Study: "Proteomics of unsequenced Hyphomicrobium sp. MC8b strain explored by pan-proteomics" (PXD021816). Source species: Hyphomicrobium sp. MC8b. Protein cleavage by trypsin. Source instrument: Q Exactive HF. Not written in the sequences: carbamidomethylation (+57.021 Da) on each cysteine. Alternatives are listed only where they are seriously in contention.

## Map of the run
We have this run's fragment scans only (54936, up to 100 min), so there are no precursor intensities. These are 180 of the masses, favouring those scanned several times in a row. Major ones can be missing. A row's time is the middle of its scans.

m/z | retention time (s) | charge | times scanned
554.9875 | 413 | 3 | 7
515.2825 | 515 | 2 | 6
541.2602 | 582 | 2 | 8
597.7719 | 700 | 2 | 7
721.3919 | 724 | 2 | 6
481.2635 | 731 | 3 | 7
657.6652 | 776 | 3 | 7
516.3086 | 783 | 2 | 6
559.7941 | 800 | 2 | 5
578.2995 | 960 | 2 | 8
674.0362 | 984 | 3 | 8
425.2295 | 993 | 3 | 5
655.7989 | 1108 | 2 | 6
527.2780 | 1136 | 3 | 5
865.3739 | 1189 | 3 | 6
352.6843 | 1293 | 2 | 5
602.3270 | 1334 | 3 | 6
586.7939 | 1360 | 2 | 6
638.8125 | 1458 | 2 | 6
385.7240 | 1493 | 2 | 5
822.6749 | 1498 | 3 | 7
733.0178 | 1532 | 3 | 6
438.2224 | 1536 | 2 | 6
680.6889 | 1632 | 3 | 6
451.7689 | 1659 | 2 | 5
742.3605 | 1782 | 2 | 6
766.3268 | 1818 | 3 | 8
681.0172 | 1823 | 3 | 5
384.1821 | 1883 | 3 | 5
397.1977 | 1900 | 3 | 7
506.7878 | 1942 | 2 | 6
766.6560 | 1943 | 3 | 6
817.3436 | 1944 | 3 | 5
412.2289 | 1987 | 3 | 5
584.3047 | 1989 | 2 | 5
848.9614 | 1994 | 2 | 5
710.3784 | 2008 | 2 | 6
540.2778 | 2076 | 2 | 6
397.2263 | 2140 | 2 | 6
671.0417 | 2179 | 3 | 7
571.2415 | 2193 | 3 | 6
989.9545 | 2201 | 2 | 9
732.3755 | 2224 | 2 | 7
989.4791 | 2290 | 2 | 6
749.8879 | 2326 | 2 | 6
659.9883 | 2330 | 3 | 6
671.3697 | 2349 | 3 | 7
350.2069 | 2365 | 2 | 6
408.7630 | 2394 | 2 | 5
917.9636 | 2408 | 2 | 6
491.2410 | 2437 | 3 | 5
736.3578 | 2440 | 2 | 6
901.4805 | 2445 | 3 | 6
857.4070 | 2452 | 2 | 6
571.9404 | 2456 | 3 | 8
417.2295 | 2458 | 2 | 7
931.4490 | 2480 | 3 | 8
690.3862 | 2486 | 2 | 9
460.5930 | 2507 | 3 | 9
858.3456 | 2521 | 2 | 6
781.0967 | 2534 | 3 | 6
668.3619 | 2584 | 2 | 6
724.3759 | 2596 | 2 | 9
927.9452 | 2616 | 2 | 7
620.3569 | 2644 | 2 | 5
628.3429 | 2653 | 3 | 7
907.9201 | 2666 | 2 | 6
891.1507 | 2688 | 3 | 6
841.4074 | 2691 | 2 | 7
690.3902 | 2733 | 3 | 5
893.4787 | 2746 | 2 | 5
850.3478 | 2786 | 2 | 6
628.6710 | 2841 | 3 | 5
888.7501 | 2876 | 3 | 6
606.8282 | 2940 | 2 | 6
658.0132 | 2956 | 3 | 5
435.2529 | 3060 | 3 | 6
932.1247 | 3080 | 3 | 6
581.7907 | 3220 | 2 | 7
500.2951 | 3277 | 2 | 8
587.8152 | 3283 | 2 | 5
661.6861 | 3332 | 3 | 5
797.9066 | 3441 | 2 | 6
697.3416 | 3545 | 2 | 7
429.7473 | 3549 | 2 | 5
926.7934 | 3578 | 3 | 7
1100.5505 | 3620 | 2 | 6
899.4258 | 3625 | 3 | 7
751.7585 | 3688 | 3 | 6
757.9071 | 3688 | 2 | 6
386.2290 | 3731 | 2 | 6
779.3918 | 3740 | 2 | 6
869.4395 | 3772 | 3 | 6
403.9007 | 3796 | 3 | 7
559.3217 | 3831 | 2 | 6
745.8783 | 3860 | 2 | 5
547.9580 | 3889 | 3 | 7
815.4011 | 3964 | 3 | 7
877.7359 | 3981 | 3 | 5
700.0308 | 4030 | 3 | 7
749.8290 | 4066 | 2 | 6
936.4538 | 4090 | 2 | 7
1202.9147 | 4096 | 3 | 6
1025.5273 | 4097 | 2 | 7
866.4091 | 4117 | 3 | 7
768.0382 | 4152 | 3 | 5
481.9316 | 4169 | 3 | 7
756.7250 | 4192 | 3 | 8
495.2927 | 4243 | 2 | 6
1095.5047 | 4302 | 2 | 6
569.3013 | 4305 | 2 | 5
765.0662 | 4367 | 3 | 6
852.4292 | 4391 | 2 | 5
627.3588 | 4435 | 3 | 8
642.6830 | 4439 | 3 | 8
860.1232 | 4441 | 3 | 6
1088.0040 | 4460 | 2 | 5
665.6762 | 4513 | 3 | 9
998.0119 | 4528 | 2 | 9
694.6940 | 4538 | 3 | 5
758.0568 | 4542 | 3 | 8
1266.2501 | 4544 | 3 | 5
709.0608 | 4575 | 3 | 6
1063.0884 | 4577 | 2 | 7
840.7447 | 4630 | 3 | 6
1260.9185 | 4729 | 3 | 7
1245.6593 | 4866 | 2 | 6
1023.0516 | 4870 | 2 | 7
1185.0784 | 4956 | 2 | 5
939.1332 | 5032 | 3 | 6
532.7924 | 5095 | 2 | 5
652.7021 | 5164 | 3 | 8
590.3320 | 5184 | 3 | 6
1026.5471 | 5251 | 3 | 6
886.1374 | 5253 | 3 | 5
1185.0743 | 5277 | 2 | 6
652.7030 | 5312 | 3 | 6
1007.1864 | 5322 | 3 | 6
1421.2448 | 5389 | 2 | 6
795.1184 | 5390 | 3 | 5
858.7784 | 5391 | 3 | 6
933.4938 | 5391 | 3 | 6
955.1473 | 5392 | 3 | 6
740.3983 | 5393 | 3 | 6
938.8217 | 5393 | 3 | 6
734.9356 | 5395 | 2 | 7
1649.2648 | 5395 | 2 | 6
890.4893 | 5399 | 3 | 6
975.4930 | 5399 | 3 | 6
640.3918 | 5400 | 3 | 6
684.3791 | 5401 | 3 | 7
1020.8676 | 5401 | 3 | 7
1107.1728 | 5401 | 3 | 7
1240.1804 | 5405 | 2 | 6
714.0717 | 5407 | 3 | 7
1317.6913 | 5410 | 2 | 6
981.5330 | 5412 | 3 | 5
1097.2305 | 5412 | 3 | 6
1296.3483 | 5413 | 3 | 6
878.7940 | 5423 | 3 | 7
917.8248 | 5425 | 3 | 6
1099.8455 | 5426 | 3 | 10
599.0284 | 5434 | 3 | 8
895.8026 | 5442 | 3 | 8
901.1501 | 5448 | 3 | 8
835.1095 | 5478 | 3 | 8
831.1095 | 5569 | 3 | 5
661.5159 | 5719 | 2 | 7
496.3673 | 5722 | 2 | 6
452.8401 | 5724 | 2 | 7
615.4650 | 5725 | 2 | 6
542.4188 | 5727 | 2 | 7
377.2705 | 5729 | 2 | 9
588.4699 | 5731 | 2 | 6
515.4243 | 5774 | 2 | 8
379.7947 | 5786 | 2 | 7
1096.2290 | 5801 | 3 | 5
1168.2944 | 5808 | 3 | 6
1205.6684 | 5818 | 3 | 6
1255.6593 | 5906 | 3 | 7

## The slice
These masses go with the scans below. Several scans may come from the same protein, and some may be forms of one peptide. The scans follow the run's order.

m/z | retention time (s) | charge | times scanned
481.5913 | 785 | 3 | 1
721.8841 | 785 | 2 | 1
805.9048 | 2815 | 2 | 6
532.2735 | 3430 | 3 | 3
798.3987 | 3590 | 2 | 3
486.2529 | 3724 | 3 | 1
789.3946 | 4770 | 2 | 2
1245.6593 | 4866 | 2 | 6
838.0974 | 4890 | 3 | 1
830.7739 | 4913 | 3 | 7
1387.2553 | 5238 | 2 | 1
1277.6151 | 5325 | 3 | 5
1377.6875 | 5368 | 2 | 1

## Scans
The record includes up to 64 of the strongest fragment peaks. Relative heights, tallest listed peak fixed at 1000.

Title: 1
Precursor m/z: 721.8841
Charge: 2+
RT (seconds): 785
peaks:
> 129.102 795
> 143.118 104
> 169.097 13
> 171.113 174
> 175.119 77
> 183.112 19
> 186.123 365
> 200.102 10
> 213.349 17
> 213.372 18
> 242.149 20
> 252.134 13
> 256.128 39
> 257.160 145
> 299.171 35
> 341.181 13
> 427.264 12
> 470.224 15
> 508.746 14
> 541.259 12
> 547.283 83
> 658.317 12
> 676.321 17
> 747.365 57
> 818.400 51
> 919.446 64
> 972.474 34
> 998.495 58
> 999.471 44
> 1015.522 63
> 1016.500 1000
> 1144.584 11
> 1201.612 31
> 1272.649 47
ID: AVAGKPTAAEATAQ[Deamidated]R
Match probability: 0.95
Protein: 5,6,7,8-tetrahydromethanopterin hydro-lyase (HYPDE_31273, N0B337, Hyphomicrobium denitrificans)
Assigned peaks: [(175.119, "y1"), (547.283, "y5"), (676.321, "y6"), (747.365, "y7"), (818.400, "y8"), (919.446, "y9"), (1016.500, "y10"), (1144.584, "y11"), (1201.612, "y12"), (1272.649, "y13"), (171.113, "b2"), (242.149, "b3"), (299.171, "b4"), (427.264, "b5"), (658.317, "y6-H2O"), (998.495, "y10-H2O"), (999.471, "y10-NH3"), (143.118, "a2"), (186.123, "int GK"), (257.160, "int AGK"), (341.181, "int PTAA"), (470.224, "int PTAAE"), (541.259, "int PTAAEA")]

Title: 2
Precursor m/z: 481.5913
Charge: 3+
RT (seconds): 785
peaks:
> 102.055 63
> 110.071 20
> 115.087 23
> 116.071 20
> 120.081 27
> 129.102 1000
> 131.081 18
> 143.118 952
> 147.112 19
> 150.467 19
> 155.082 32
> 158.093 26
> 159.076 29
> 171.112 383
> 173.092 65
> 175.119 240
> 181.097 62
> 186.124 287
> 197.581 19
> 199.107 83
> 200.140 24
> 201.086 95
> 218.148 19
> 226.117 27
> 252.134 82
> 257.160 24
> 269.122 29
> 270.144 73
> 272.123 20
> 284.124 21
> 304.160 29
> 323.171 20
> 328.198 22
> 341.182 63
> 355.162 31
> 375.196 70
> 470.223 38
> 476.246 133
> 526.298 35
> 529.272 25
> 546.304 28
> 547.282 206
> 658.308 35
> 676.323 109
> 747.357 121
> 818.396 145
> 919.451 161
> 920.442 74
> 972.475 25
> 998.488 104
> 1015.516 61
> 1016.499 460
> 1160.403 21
The same neutral mass as scan 1, at another charge and at about the same time. Recurring here: scan 1's b2, y1, y5, y6, y7, y8, y9 and y10.
ID: AVAGKPTAAEATAQ[Deamidated]R
Match probability: 0.99
Protein: 5,6,7,8-tetrahydromethanopterin hydro-lyase (HYPDE_31273, N0B337, Hyphomicrobium denitrificans)
Assigned peaks: [(175.119, "y1"), (304.160, "y2"), (375.196, "y3"), (476.246, "y4"), (547.282, "y5"), (676.323, "y6"), (747.357, "y7"), (818.396, "y8"), (919.451, "y9"), (1016.499, "y10"), (171.112, "b2"), (158.093, "y1-NH3"), (529.272, "y5-H2O"), (658.308, "y6-H2O"), (998.488, "y10-H2O"), (143.118, "a2"), (155.082, "int TA-H2O"), (173.092, "int TA"), (181.097, "int PT-H2O"), (186.124, "int GK"), (199.107, "int PT"), (201.086, "int AE"), (252.134, "int PTA-H2O"), (257.160, "int AGK"), (270.144, "int PTA"), (272.123, "int AAE"), (341.182, "int PTAA"), (470.223, "int PTAAE"), (102.055, "imm(E)")]

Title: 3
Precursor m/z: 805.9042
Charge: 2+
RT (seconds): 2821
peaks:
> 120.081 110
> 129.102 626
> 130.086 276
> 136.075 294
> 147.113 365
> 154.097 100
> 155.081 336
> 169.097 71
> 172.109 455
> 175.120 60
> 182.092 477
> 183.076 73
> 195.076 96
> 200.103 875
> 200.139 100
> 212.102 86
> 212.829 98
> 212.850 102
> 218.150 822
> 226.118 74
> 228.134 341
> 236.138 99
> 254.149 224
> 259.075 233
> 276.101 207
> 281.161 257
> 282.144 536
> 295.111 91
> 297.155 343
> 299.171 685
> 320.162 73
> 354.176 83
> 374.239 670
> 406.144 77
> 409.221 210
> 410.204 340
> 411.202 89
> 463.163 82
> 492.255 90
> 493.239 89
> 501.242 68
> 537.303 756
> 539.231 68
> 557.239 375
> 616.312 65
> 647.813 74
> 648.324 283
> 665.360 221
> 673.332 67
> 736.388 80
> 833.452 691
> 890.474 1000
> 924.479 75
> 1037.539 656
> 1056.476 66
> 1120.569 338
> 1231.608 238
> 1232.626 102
ID: QAVQM[Oxidation]FGPAQYGVAK
Match probability: 0.99
Protein: 5,6,7,8-tetrahydromethanopterin hydro-lyase (HYPDE_31273, N0B337, Hyphomicrobium denitrificans)
Assigned peaks: [(147.113, "y1"), (218.150, "y2"), (374.239, "y4"), (537.303, "y5"), (665.360, "y6"), (833.452, "y8"), (890.474, "y9"), (1037.539, "y10"), (200.103, "b2"), (299.171, "b3"), (129.102, "y1-H2O"), (130.086, "y1-NH3"), (200.139, "y2-H2O"), (182.092, "b2-H2O"), (183.076, "b2-NH3"), (281.161, "b3-H2O"), (282.144, "b3-NH3"), (409.221, "b4-H2O"), (410.204, "b4-NH3"), (557.239, "b5-NH3"), (172.109, "a2"), (155.081, "int GP"), (169.097, "int PA"), (226.118, "int GPA"), (228.134, "int VQ"), (276.101, "int QM[Oxidation]"), (295.111, "int M[Oxidation]F"), (297.155, "int PAQ"), (320.162, "int YGV"), (354.176, "int GPAQ"), (616.312, "int PAQYGV"), (120.081, "imm(F)"), (136.075, "imm(Y)")]

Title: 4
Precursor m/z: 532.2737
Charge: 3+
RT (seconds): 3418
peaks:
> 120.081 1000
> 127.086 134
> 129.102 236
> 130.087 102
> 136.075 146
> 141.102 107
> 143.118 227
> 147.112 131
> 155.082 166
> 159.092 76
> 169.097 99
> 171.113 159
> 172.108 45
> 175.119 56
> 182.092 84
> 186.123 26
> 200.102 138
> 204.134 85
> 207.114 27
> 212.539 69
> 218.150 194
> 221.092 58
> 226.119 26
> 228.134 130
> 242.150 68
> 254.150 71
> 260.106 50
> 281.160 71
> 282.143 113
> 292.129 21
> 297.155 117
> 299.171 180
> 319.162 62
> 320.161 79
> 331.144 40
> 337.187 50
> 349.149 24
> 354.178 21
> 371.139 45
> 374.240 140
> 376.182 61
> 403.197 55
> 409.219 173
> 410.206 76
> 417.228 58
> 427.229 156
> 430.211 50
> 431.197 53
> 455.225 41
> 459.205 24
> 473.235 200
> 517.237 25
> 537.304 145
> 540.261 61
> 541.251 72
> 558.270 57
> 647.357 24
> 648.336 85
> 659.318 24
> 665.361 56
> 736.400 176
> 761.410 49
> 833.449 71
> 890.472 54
Against scan 3, the neutral mass is about 15.99 Da lighter. The peaks in common include that scan's b3, y1, y2, y4, y5, y6, y8 and y9.
ID: QAVQMFGPAQYGVAK
Match probability: 0.99
Protein: 5,6,7,8-tetrahydromethanopterin hydro-lyase (HYPDE_31273, N0B337, Hyphomicrobium denitrificans)
Assigned peaks: [(147.112, "y1"), (218.150, "y2"), (374.240, "y4"), (537.304, "y5"), (665.361, "y6"), (736.400, "y7"), (833.449, "y8"), (417.228, "y8^2"), (890.472, "y9"), (200.102, "b2"), (299.171, "b3"), (427.229, "b4"), (558.270, "b5"), (129.102, "y1-H2O"), (130.087, "y1-NH3"), (648.336, "y6-NH3"), (182.092, "b2-H2O"), (281.160, "b3-H2O"), (282.143, "b3-NH3"), (409.219, "b4-H2O"), (410.206, "b4-NH3"), (540.261, "b5-H2O"), (172.108, "a2"), (127.086, "int GP-CO"), (141.102, "int PA-CO"), (143.118, "int AV-CO"), (155.082, "int GP"), (169.097, "int PA"), (171.113, "int AV"), (221.092, "int YG"), (226.119, "int GPA"), (228.134, "int VQ"), (260.106, "int QM"), (292.129, "int QY"), (297.155, "int PAQ"), (320.161, "int YGV"), (349.149, "int QYG"), (354.178, "int GPAQ"), (430.211, "int AVQM"), (517.237, "int PAQYG"), (120.081, "imm(F)"), (136.075, "imm(Y)")]

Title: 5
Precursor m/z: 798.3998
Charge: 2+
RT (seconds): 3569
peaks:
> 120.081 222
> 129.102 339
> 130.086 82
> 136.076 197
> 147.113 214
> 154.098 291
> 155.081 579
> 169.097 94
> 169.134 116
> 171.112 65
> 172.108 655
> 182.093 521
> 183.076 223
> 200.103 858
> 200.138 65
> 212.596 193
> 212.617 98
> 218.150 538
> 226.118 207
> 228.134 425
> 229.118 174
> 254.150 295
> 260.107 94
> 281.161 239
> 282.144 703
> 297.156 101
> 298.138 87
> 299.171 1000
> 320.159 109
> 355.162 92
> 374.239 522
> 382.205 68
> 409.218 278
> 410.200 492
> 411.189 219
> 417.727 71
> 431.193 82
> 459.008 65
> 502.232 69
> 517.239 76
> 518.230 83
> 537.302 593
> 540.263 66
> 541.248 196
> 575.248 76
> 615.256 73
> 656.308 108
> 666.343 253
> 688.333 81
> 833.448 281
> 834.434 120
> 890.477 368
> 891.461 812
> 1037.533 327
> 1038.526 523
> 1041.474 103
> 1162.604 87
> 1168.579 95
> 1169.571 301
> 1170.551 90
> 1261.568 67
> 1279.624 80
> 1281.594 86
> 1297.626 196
Compared with scan 4, the neutral mass is about 0.99 Da heavier. Shared peaks include scan 4's b2, b3, y1, y2, y4 and y5. Moved by the same mass, divided by the ion's charge: that scan's y6 to 666.343, y8 to 834.434, y8^2 to 417.727, y9 to 891.461.
ID: QAVQMFGPAQ[Deamidated]YGVAK
Match probability: 0.98
Protein: 5,6,7,8-tetrahydromethanopterin hydro-lyase (HYPDE_31273, N0B337, Hyphomicrobium denitrificans)
Assigned peaks: [(147.113, "y1"), (218.150, "y2"), (374.239, "y4"), (537.302, "y5"), (666.343, "y6"), (834.434, "y8"), (417.727, "y8^2"), (891.461, "y9"), (1038.526, "y10"), (1169.571, "y11"), (1297.626, "y12"), (200.103, "b2"), (299.171, "b3"), (129.102, "y1-H2O"), (130.086, "y1-NH3"), (200.138, "y2-H2O"), (182.093, "b2-H2O"), (183.076, "b2-NH3"), (281.161, "b3-H2O"), (282.144, "b3-NH3"), (409.218, "b4-H2O"), (410.200, "b4-NH3"), (540.263, "b5-H2O"), (541.248, "b5-NH3"), (1041.474, "b10-H2O"), (1261.568, "b12-H2O"), (172.108, "a2"), (155.081, "int GP"), (169.097, "int PA"), (171.112, "int AV"), (226.118, "int GPA"), (228.134, "int VQ"), (260.107, "int QM"), (298.138, "int PAQ[Deamidated]"), (320.159, "int YGV"), (355.162, "int GPAQ[Deamidated]"), (120.081, "imm(F)"), (136.076, "imm(Y)")]

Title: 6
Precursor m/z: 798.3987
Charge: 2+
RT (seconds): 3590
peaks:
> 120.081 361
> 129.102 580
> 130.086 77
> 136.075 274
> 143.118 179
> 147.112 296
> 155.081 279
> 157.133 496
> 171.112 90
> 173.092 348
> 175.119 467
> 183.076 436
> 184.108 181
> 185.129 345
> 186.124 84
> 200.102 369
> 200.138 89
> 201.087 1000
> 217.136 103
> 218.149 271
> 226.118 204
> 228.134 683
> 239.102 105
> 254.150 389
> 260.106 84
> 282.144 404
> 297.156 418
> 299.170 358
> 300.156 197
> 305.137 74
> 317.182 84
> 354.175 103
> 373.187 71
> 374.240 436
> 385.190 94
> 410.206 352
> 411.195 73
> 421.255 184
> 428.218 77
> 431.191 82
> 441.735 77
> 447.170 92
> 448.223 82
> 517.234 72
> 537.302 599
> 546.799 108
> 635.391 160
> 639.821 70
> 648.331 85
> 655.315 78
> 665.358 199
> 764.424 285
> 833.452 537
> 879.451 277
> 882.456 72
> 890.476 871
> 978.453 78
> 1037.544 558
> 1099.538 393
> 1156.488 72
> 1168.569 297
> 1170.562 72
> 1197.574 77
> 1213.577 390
The same precursor as scan 5 and at about the same time. A modification may sit on another residue here, which would move the fragments between the two sites. Shared peaks include that scan's y1, y2, y4 and y5.
ID: Q[Deamidated]AVQMFGPAQYGVAK
Match probability: 0.95
Protein: 5,6,7,8-tetrahydromethanopterin hydro-lyase (HYPDE_31273, N0B337, Hyphomicrobium denitrificans)
Assigned peaks: [(147.112, "y1"), (218.149, "y2"), (374.240, "y4"), (537.302, "y5"), (665.358, "y6"), (833.452, "y8"), (890.476, "y9"), (1037.544, "y10"), (1168.569, "y11"), (201.087, "b2"), (300.156, "b3"), (428.218, "b4"), (129.102, "y1-H2O"), (130.086, "y1-NH3"), (200.138, "y2-H2O"), (648.331, "y6-NH3"), (183.076, "b2-H2O"), (282.144, "b3-H2O"), (410.206, "b4-H2O"), (173.092, "a2"), (143.118, "int AV-CO"), (155.081, "int GP"), (171.112, "int AV"), (200.102, "int AQ"), (226.118, "int GPA"), (228.134, "int VQ"), (260.106, "int QM"), (297.156, "int PAQ"), (299.170, "int AVQ"), (354.175, "int GPAQ"), (373.187, "int FGPA"), (120.081, "imm(F)"), (136.075, "imm(Y)")]

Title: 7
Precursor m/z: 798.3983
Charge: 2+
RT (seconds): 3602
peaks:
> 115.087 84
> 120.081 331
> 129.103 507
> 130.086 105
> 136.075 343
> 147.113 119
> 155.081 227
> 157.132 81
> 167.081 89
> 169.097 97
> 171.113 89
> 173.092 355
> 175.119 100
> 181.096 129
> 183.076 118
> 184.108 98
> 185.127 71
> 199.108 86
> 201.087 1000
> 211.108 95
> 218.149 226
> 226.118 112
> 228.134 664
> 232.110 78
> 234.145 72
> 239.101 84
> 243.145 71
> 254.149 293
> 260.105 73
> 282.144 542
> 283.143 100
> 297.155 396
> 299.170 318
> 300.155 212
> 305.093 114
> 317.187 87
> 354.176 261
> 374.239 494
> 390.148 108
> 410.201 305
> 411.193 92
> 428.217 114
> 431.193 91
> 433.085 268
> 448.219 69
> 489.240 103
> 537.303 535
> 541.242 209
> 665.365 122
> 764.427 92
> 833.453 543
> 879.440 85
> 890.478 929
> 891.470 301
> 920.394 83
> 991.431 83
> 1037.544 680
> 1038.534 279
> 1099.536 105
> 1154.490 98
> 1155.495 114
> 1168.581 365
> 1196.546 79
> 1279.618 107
Same precursor as scan 6 and at about the same time. Recurring here: scan 6's y2, y4, y5, y6, y8, y9, y10 and y11.
ID: Q[Deamidated]AVQMFGPAQYGVAK
Match probability: 0.99
Protein: 5,6,7,8-tetrahydromethanopterin hydro-lyase (HYPDE_31273, N0B337, Hyphomicrobium denitrificans)
Assigned peaks: [(147.113, "y1"), (218.149, "y2"), (374.239, "y4"), (537.303, "y5"), (665.365, "y6"), (833.453, "y8"), (890.478, "y9"), (1037.544, "y10"), (1168.581, "y11"), (201.087, "b2"), (300.155, "b3"), (428.217, "b4"), (129.103, "y1-H2O"), (130.086, "y1-NH3"), (1279.618, "y12-NH3"), (183.076, "b2-H2O"), (282.144, "b3-H2O"), (410.201, "b4-H2O"), (411.193, "b4-NH3"), (541.242, "b5-H2O"), (173.092, "a2"), (155.081, "int GP"), (169.097, "int PA"), (171.113, "int AV"), (226.118, "int GPA"), (228.134, "int VQ"), (232.110, "int QM-CO"), (260.105, "int QM"), (297.155, "int PAQ"), (299.170, "int AVQ"), (354.176, "int GPAQ"), (448.219, "int QYGV"), (120.081, "imm(F)"), (136.075, "imm(Y)")]

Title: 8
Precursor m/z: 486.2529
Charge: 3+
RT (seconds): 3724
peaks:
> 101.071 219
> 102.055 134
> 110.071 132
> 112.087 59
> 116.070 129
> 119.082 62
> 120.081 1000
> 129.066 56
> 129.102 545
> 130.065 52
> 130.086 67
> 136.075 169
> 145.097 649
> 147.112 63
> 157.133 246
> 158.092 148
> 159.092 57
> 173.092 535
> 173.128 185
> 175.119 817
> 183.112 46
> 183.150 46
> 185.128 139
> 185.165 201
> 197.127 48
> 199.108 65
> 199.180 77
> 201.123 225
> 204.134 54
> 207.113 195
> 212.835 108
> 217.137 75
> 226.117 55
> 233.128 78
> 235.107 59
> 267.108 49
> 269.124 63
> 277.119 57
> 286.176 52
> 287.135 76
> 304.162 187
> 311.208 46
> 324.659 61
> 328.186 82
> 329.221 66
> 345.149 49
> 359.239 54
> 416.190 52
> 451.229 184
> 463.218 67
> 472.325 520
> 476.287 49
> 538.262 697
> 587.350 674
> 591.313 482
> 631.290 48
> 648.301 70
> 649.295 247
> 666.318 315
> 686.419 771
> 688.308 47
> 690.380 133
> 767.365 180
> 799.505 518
ID: none found

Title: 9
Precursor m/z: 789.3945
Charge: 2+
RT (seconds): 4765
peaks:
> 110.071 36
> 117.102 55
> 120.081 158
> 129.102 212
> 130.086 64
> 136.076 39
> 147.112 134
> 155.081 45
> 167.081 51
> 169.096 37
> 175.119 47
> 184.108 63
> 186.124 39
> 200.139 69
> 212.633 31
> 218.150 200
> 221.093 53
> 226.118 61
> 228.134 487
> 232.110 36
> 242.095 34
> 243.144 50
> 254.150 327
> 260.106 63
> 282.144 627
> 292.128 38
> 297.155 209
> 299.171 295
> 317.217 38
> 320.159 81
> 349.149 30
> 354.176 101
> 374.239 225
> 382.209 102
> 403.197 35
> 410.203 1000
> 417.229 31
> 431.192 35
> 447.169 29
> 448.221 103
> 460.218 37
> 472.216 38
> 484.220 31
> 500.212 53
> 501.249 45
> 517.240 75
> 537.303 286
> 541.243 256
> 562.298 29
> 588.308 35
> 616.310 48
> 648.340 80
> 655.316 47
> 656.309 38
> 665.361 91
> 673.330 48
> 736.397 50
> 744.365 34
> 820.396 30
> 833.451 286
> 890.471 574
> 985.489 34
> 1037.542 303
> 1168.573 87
Against scan 4, this peptide measures about 17.02 Da lighter. Shared peaks include that scan's y2, y4, y5, y6, y7, y8, y8^2 and y9. Shifted by that mass: scan 4's b3 to 282.144, b4 to 410.203, b5 to 541.243.
ID: [Gln->pyro-Glu]-QAVQMFGPAQYGVAK
Match probability: 0.99
Protein: 5,6,7,8-tetrahydromethanopterin hydro-lyase (HYPDE_31273, N0B337, Hyphomicrobium denitrificans)
Assigned peaks: [(147.112, "y1"), (218.150, "y2"), (317.217, "y3"), (374.239, "y4"), (537.303, "y5"), (665.361, "y6"), (736.397, "y7"), (833.451, "y8"), (417.229, "y8^2"), (890.471, "y9"), (1037.542, "y10"), (1168.573, "y11"), (282.144, "b3"), (410.203, "b4"), (541.243, "b5"), (129.102, "y1-H2O"), (130.086, "y1-NH3"), (200.139, "y2-H2O"), (648.340, "y6-NH3"), (155.081, "a2"), (254.150, "a3"), (382.209, "a4"), (169.096, "int PA"), (221.093, "int YG"), (226.118, "int GPA"), (228.134, "int VQ"), (232.110, "int QM-CO"), (260.106, "int QM"), (292.128, "int QY"), (297.155, "int PAQ"), (299.171, "int AVQ"), (320.159, "int YGV"), (349.149, "int QYG"), (354.176, "int GPAQ"), (448.221, "int QYGV"), (460.218, "int PAQY"), (517.240, "int PAQYG"), (616.310, "int PAQYGV"), (120.081, "imm(F)"), (136.076, "imm(Y)")]

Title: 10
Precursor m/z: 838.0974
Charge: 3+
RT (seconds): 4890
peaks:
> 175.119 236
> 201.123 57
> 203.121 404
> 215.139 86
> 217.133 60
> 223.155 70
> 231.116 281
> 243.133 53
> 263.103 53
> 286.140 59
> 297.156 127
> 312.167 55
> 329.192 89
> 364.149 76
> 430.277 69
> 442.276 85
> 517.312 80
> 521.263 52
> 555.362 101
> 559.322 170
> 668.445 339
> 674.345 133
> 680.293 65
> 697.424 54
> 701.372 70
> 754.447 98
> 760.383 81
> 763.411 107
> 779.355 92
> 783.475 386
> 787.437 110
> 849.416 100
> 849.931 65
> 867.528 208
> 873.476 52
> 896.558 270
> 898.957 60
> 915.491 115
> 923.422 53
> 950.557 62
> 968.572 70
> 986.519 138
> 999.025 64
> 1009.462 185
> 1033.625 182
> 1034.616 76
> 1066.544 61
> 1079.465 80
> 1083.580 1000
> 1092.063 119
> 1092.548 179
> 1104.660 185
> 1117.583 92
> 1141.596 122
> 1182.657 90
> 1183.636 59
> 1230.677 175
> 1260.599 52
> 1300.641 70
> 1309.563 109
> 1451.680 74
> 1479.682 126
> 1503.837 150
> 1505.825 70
ID: VMVGESLVGDGNEVAHIDLIIGPR with a sodium ion in place of a proton (+21.982 Da) (unlocalised)
Match probability: 0.90
Protein: 5,6,7,8-tetrahydromethanopterin hydro-lyase (HYPDE_31273, N0B337, Hyphomicrobium denitrificans)
Assigned peaks: [(175.119, "y1"), (329.192, "y3"), (442.276, "y4"), (555.362, "y5"), (668.445, "y6"), (783.475, "y7"), (896.558, "y8"), (1033.625, "y9"), (517.312, "y9^2"), (1104.660, "y10"), (1503.837, "y14"), (849.416, "y16^2"), (898.957, "y17^2"), (999.025, "y19^2"), (1092.063, "y21^2"), (1141.596, "y22^2"), (231.116, "b2"), (1009.462, "b10"), (1309.563, "b13"), (1479.682, "b15"), (1092.548, "b21^2"), (312.167, "y3-NH3"), (203.121, "a2"), (1451.680, "a15"), (201.123, "int SL"), (286.140, "int VGE")]

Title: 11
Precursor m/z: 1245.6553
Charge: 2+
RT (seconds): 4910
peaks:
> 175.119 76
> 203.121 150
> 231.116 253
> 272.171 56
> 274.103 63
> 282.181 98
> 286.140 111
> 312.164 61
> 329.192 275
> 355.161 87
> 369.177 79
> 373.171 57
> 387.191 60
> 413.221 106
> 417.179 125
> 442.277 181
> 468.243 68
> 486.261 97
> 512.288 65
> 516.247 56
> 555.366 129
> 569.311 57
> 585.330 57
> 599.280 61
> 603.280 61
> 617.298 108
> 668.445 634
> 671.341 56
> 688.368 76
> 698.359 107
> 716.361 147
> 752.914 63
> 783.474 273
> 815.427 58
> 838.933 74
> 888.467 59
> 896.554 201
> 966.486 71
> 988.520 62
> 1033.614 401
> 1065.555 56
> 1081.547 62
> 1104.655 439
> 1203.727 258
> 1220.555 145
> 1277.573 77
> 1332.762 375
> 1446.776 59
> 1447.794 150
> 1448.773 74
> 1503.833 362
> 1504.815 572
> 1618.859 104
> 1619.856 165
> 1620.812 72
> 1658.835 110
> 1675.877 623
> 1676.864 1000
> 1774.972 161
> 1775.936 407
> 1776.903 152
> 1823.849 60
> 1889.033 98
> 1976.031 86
Compared with scan 10, the neutral mass is about 21.97 Da lighter. Recurring here: that scan's y4, y5, y6, y7, y8, y9, y10 and y14. Moved by the same mass, divided by the ion's charge: scan 10's b21^2 to 1081.547.
ID: VMVGESLVGDGNEVAHIDLIIGPR
Match probability: 0.99
Protein: 5,6,7,8-tetrahydromethanopterin hydro-lyase (HYPDE_31273, N0B337, Hyphomicrobium denitrificans)
Assigned peaks: [(175.119, "y1"), (272.171, "y2"), (329.192, "y3"), (442.277, "y4"), (555.366, "y5"), (668.445, "y6"), (783.474, "y7"), (896.554, "y8"), (1033.614, "y9"), (1104.655, "y10"), (1203.727, "y11"), (1332.762, "y12"), (1503.833, "y14"), (1618.859, "y15"), (1675.877, "y16"), (1774.972, "y17"), (231.116, "b2"), (516.247, "b5"), (603.280, "b6"), (716.361, "b7"), (815.427, "b8"), (1081.547, "b21^2"), (312.164, "y3-NH3"), (1658.835, "y16-NH3"), (698.359, "b7-H2O"), (203.121, "a2"), (688.368, "a7"), (274.103, "int GES"), (286.140, "int VGE"), (373.171, "int VGES"), (417.179, "int MVGE"), (1619.856, "y15 13C")]

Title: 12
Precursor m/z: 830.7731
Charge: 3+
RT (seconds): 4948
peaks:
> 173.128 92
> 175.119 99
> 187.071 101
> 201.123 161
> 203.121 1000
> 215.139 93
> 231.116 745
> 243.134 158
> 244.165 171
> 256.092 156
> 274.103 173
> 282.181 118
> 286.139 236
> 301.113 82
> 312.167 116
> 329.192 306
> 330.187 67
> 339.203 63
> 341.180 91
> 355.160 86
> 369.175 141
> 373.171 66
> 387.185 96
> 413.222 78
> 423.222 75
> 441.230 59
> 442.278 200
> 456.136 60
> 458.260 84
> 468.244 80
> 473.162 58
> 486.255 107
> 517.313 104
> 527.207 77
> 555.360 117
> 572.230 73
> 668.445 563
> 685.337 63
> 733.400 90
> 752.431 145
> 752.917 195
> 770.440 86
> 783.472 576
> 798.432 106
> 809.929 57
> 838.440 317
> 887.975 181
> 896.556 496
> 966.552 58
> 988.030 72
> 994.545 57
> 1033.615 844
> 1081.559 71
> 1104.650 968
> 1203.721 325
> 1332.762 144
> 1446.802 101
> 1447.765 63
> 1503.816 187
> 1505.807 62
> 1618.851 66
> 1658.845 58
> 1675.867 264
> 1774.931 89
The same neutral mass as scan 11, in a different charge state. Shared peaks include that scan's y8, y9, y10, y11, y12, y14, y15 and y16.
ID: VMVGESLVGDGNEVAHIDLIIGPR
Match probability: 0.99
Protein: 5,6,7,8-tetrahydromethanopterin hydro-lyase (HYPDE_31273, N0B337, Hyphomicrobium denitrificans)
Assigned peaks: [(175.119, "y1"), (329.192, "y3"), (442.278, "y4"), (555.360, "y5"), (668.445, "y6"), (783.472, "y7"), (896.556, "y8"), (1033.615, "y9"), (517.313, "y9^2"), (1104.650, "y10"), (1203.721, "y11"), (1332.762, "y12"), (1446.802, "y13"), (1503.816, "y14"), (1618.851, "y15"), (809.929, "y15^2"), (1675.867, "y16"), (838.440, "y16^2"), (1774.931, "y17"), (887.975, "y17^2"), (988.030, "y19^2"), (231.116, "b2"), (330.187, "b3"), (1081.559, "b21^2"), (312.167, "y3-NH3"), (1658.845, "y16-NH3"), (203.121, "a2"), (173.128, "int SL-CO"), (187.071, "int GE"), (201.123, "int SL"), (256.092, "int GES-H2O"), (274.103, "int GES"), (286.139, "int VGE"), (301.113, "int GNE"), (373.171, "int VGES"), (387.185, "int GESL")]

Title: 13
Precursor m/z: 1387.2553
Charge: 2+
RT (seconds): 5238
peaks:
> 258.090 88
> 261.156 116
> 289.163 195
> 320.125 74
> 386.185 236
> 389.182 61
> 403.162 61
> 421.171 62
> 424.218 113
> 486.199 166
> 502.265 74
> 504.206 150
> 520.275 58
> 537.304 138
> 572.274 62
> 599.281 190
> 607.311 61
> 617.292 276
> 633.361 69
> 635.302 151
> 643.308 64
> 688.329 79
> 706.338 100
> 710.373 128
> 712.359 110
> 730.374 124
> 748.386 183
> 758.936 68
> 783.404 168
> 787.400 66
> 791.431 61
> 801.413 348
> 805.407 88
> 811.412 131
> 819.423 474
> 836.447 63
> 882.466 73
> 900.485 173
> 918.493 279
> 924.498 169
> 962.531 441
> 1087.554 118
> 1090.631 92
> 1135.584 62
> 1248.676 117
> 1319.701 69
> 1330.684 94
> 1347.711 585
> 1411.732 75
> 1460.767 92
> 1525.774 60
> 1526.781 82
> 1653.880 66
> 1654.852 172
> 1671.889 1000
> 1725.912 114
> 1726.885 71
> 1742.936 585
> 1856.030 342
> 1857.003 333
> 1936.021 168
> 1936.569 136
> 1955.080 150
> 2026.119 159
ID: DGFTTLLAVIAPNLPCKPNTILYNK
Match probability: 0.99
Protein: 5,6,7,8-tetrahydromethanopterin hydro-lyase (HYPDE_31273, N0B337, Hyphomicrobium denitrificans)
Assigned peaks: [(261.156, "y2"), (424.218, "y3"), (537.304, "y4"), (962.531, "y8"), (1090.631, "y9"), (1347.711, "y11"), (1671.889, "y14"), (836.447, "y14^2"), (1742.936, "y15"), (1955.080, "y17"), (2026.119, "y18"), (320.125, "b3"), (421.171, "b4"), (635.302, "b6"), (748.386, "b7"), (819.423, "b8"), (918.493, "b9"), (520.275, "y4-NH3"), (633.361, "y5-NH3"), (1330.684, "y11-NH3"), (1653.880, "y14-H2O"), (1654.852, "y14-NH3"), (1725.912, "y15-NH3"), (403.162, "b4-H2O"), (504.206, "b5-H2O"), (617.292, "b6-H2O"), (730.374, "b7-H2O"), (801.413, "b8-H2O"), (900.485, "b9-H2O"), (1248.676, "b23-NH3^2"), (607.311, "a6"), (791.431, "a8"), (258.090, "int PC"), (386.185, "int PCK")]

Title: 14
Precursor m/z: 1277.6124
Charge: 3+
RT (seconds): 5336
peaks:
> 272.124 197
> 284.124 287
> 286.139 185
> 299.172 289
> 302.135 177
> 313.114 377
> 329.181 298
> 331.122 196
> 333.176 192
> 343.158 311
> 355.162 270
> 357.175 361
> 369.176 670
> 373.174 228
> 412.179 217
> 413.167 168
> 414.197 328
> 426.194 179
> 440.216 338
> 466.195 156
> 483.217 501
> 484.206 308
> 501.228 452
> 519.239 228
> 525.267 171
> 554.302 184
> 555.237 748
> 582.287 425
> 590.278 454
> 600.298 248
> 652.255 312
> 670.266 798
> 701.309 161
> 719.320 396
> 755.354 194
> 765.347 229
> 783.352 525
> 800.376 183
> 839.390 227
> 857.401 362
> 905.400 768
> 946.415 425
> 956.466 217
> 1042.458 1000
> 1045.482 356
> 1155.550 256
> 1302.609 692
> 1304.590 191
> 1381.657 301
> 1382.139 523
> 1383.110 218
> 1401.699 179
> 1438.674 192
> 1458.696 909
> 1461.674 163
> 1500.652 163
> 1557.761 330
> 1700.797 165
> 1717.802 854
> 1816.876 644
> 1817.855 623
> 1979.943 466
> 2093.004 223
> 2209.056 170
ID: AVQDSVAEGVIPAAEADDIYVCVGVFIHWEAADDAK
Match probability: 0.99
Protein: 5,6,7,8-tetrahydromethanopterin hydro-lyase (HYPDE_31273, N0B337, Hyphomicrobium denitrificans)
Assigned peaks: [(333.176, "y3"), (519.239, "y5"), (590.278, "y6"), (719.320, "y7"), (905.400, "y8"), (1042.458, "y9"), (1155.550, "y10"), (1302.609, "y11"), (1401.699, "y12"), (1458.696, "y13"), (1557.761, "y14"), (1717.802, "y15"), (1816.876, "y16"), (1979.943, "y17"), (2093.004, "y18"), (1381.657, "y25^2"), (299.172, "b3"), (414.197, "b4"), (501.228, "b5"), (600.298, "b6"), (800.376, "b8"), (857.401, "b9"), (956.466, "b10"), (701.309, "y7-H2O"), (1700.797, "y15-NH3"), (483.217, "b5-H2O"), (484.206, "b5-NH3"), (582.287, "b6-H2O"), (783.352, "b8-NH3"), (839.390, "b9-H2O"), (272.124, "int AAE"), (284.124, "int DSV-H2O"), (286.139, "int EGV"), (302.135, "int DSV"), (313.114, "int QDS-H2O"), (331.122, "int QDS"), (343.158, "int VQD"), (357.175, "int VAEG"), (369.176, "int PAAE"), (373.174, "int DSVA"), (440.216, "int PAAEA"), (555.237, "int PAAEAD")]

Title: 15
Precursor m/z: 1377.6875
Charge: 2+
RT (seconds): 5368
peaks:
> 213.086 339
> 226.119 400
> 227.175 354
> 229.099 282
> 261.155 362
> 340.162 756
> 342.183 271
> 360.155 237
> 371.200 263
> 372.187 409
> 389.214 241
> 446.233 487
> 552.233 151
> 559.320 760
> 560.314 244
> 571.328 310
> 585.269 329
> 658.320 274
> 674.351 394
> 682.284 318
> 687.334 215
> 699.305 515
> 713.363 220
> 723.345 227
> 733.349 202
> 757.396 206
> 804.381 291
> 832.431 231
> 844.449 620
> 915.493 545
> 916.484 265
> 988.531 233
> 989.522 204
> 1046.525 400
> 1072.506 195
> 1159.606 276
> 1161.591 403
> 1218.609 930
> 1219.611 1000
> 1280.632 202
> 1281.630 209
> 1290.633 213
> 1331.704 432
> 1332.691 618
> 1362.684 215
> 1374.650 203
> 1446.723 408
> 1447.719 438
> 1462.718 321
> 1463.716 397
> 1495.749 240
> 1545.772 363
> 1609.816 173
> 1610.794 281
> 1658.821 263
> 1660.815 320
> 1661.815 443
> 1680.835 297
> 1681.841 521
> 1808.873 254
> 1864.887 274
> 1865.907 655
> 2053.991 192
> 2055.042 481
ID: no reliable match

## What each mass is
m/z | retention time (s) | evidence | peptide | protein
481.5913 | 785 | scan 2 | AVAGKPTAAEATAQ[Deamidated]R | 5,6,7,8-tetrahydromethanopterin hydro-lyase (N0B337)
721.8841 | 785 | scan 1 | AVAGKPTAAEATAQ[Deamidated]R | 5,6,7,8-tetrahydromethanopterin hydro-lyase (N0B337)
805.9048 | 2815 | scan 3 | QAVQM[Oxidation]FGPAQYGVAK | 5,6,7,8-tetrahydromethanopterin hydro-lyase (N0B337)
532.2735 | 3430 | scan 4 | QAVQMFGPAQYGVAK | 5,6,7,8-tetrahydromethanopterin hydro-lyase (N0B337)
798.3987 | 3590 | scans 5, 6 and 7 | Q[Deamidated]AVQMFGPAQYGVAK | 5,6,7,8-tetrahydromethanopterin hydro-lyase (N0B337)
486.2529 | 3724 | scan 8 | unknown | -
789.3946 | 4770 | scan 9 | [Gln->pyro-Glu]-QAVQMFGPAQYGVAK | 5,6,7,8-tetrahydromethanopterin hydro-lyase (N0B337)
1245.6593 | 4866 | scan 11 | VMVGESLVGDGNEVAHIDLIIGPR | 5,6,7,8-tetrahydromethanopterin hydro-lyase (N0B337)
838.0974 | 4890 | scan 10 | VMVGESLVGDGNEVAHIDLIIGPR and a sodium ion in place of a proton (+21.982 Da), position not fixed by the fragments | 5,6,7,8-tetrahydromethanopterin hydro-lyase (N0B337)
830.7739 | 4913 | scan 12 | VMVGESLVGDGNEVAHIDLIIGPR | 5,6,7,8-tetrahydromethanopterin hydro-lyase (N0B337)
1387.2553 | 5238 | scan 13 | DGFTTLLAVIAPNLPCKPNTILYNK | 5,6,7,8-tetrahydromethanopterin hydro-lyase (N0B337)
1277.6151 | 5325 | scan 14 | AVQDSVAEGVIPAAEADDIYVCVGVFIHWEAADDAK | 5,6,7,8-tetrahydromethanopterin hydro-lyase (N0B337)
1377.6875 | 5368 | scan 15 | unknown | -

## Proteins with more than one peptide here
- Scans 1, 2, 3, 4, 5, 6, 7, 9, 10, 11, 12, 13 and 14: 5 peptides of 5,6,7,8-tetrahydromethanopterin hydro-lyase (HYPDE_31273, N0B337, Hyphomicrobium denitrificans). These scans cover residues 7-30, 47-71, 79-129 and 145-159 of its 170 residues.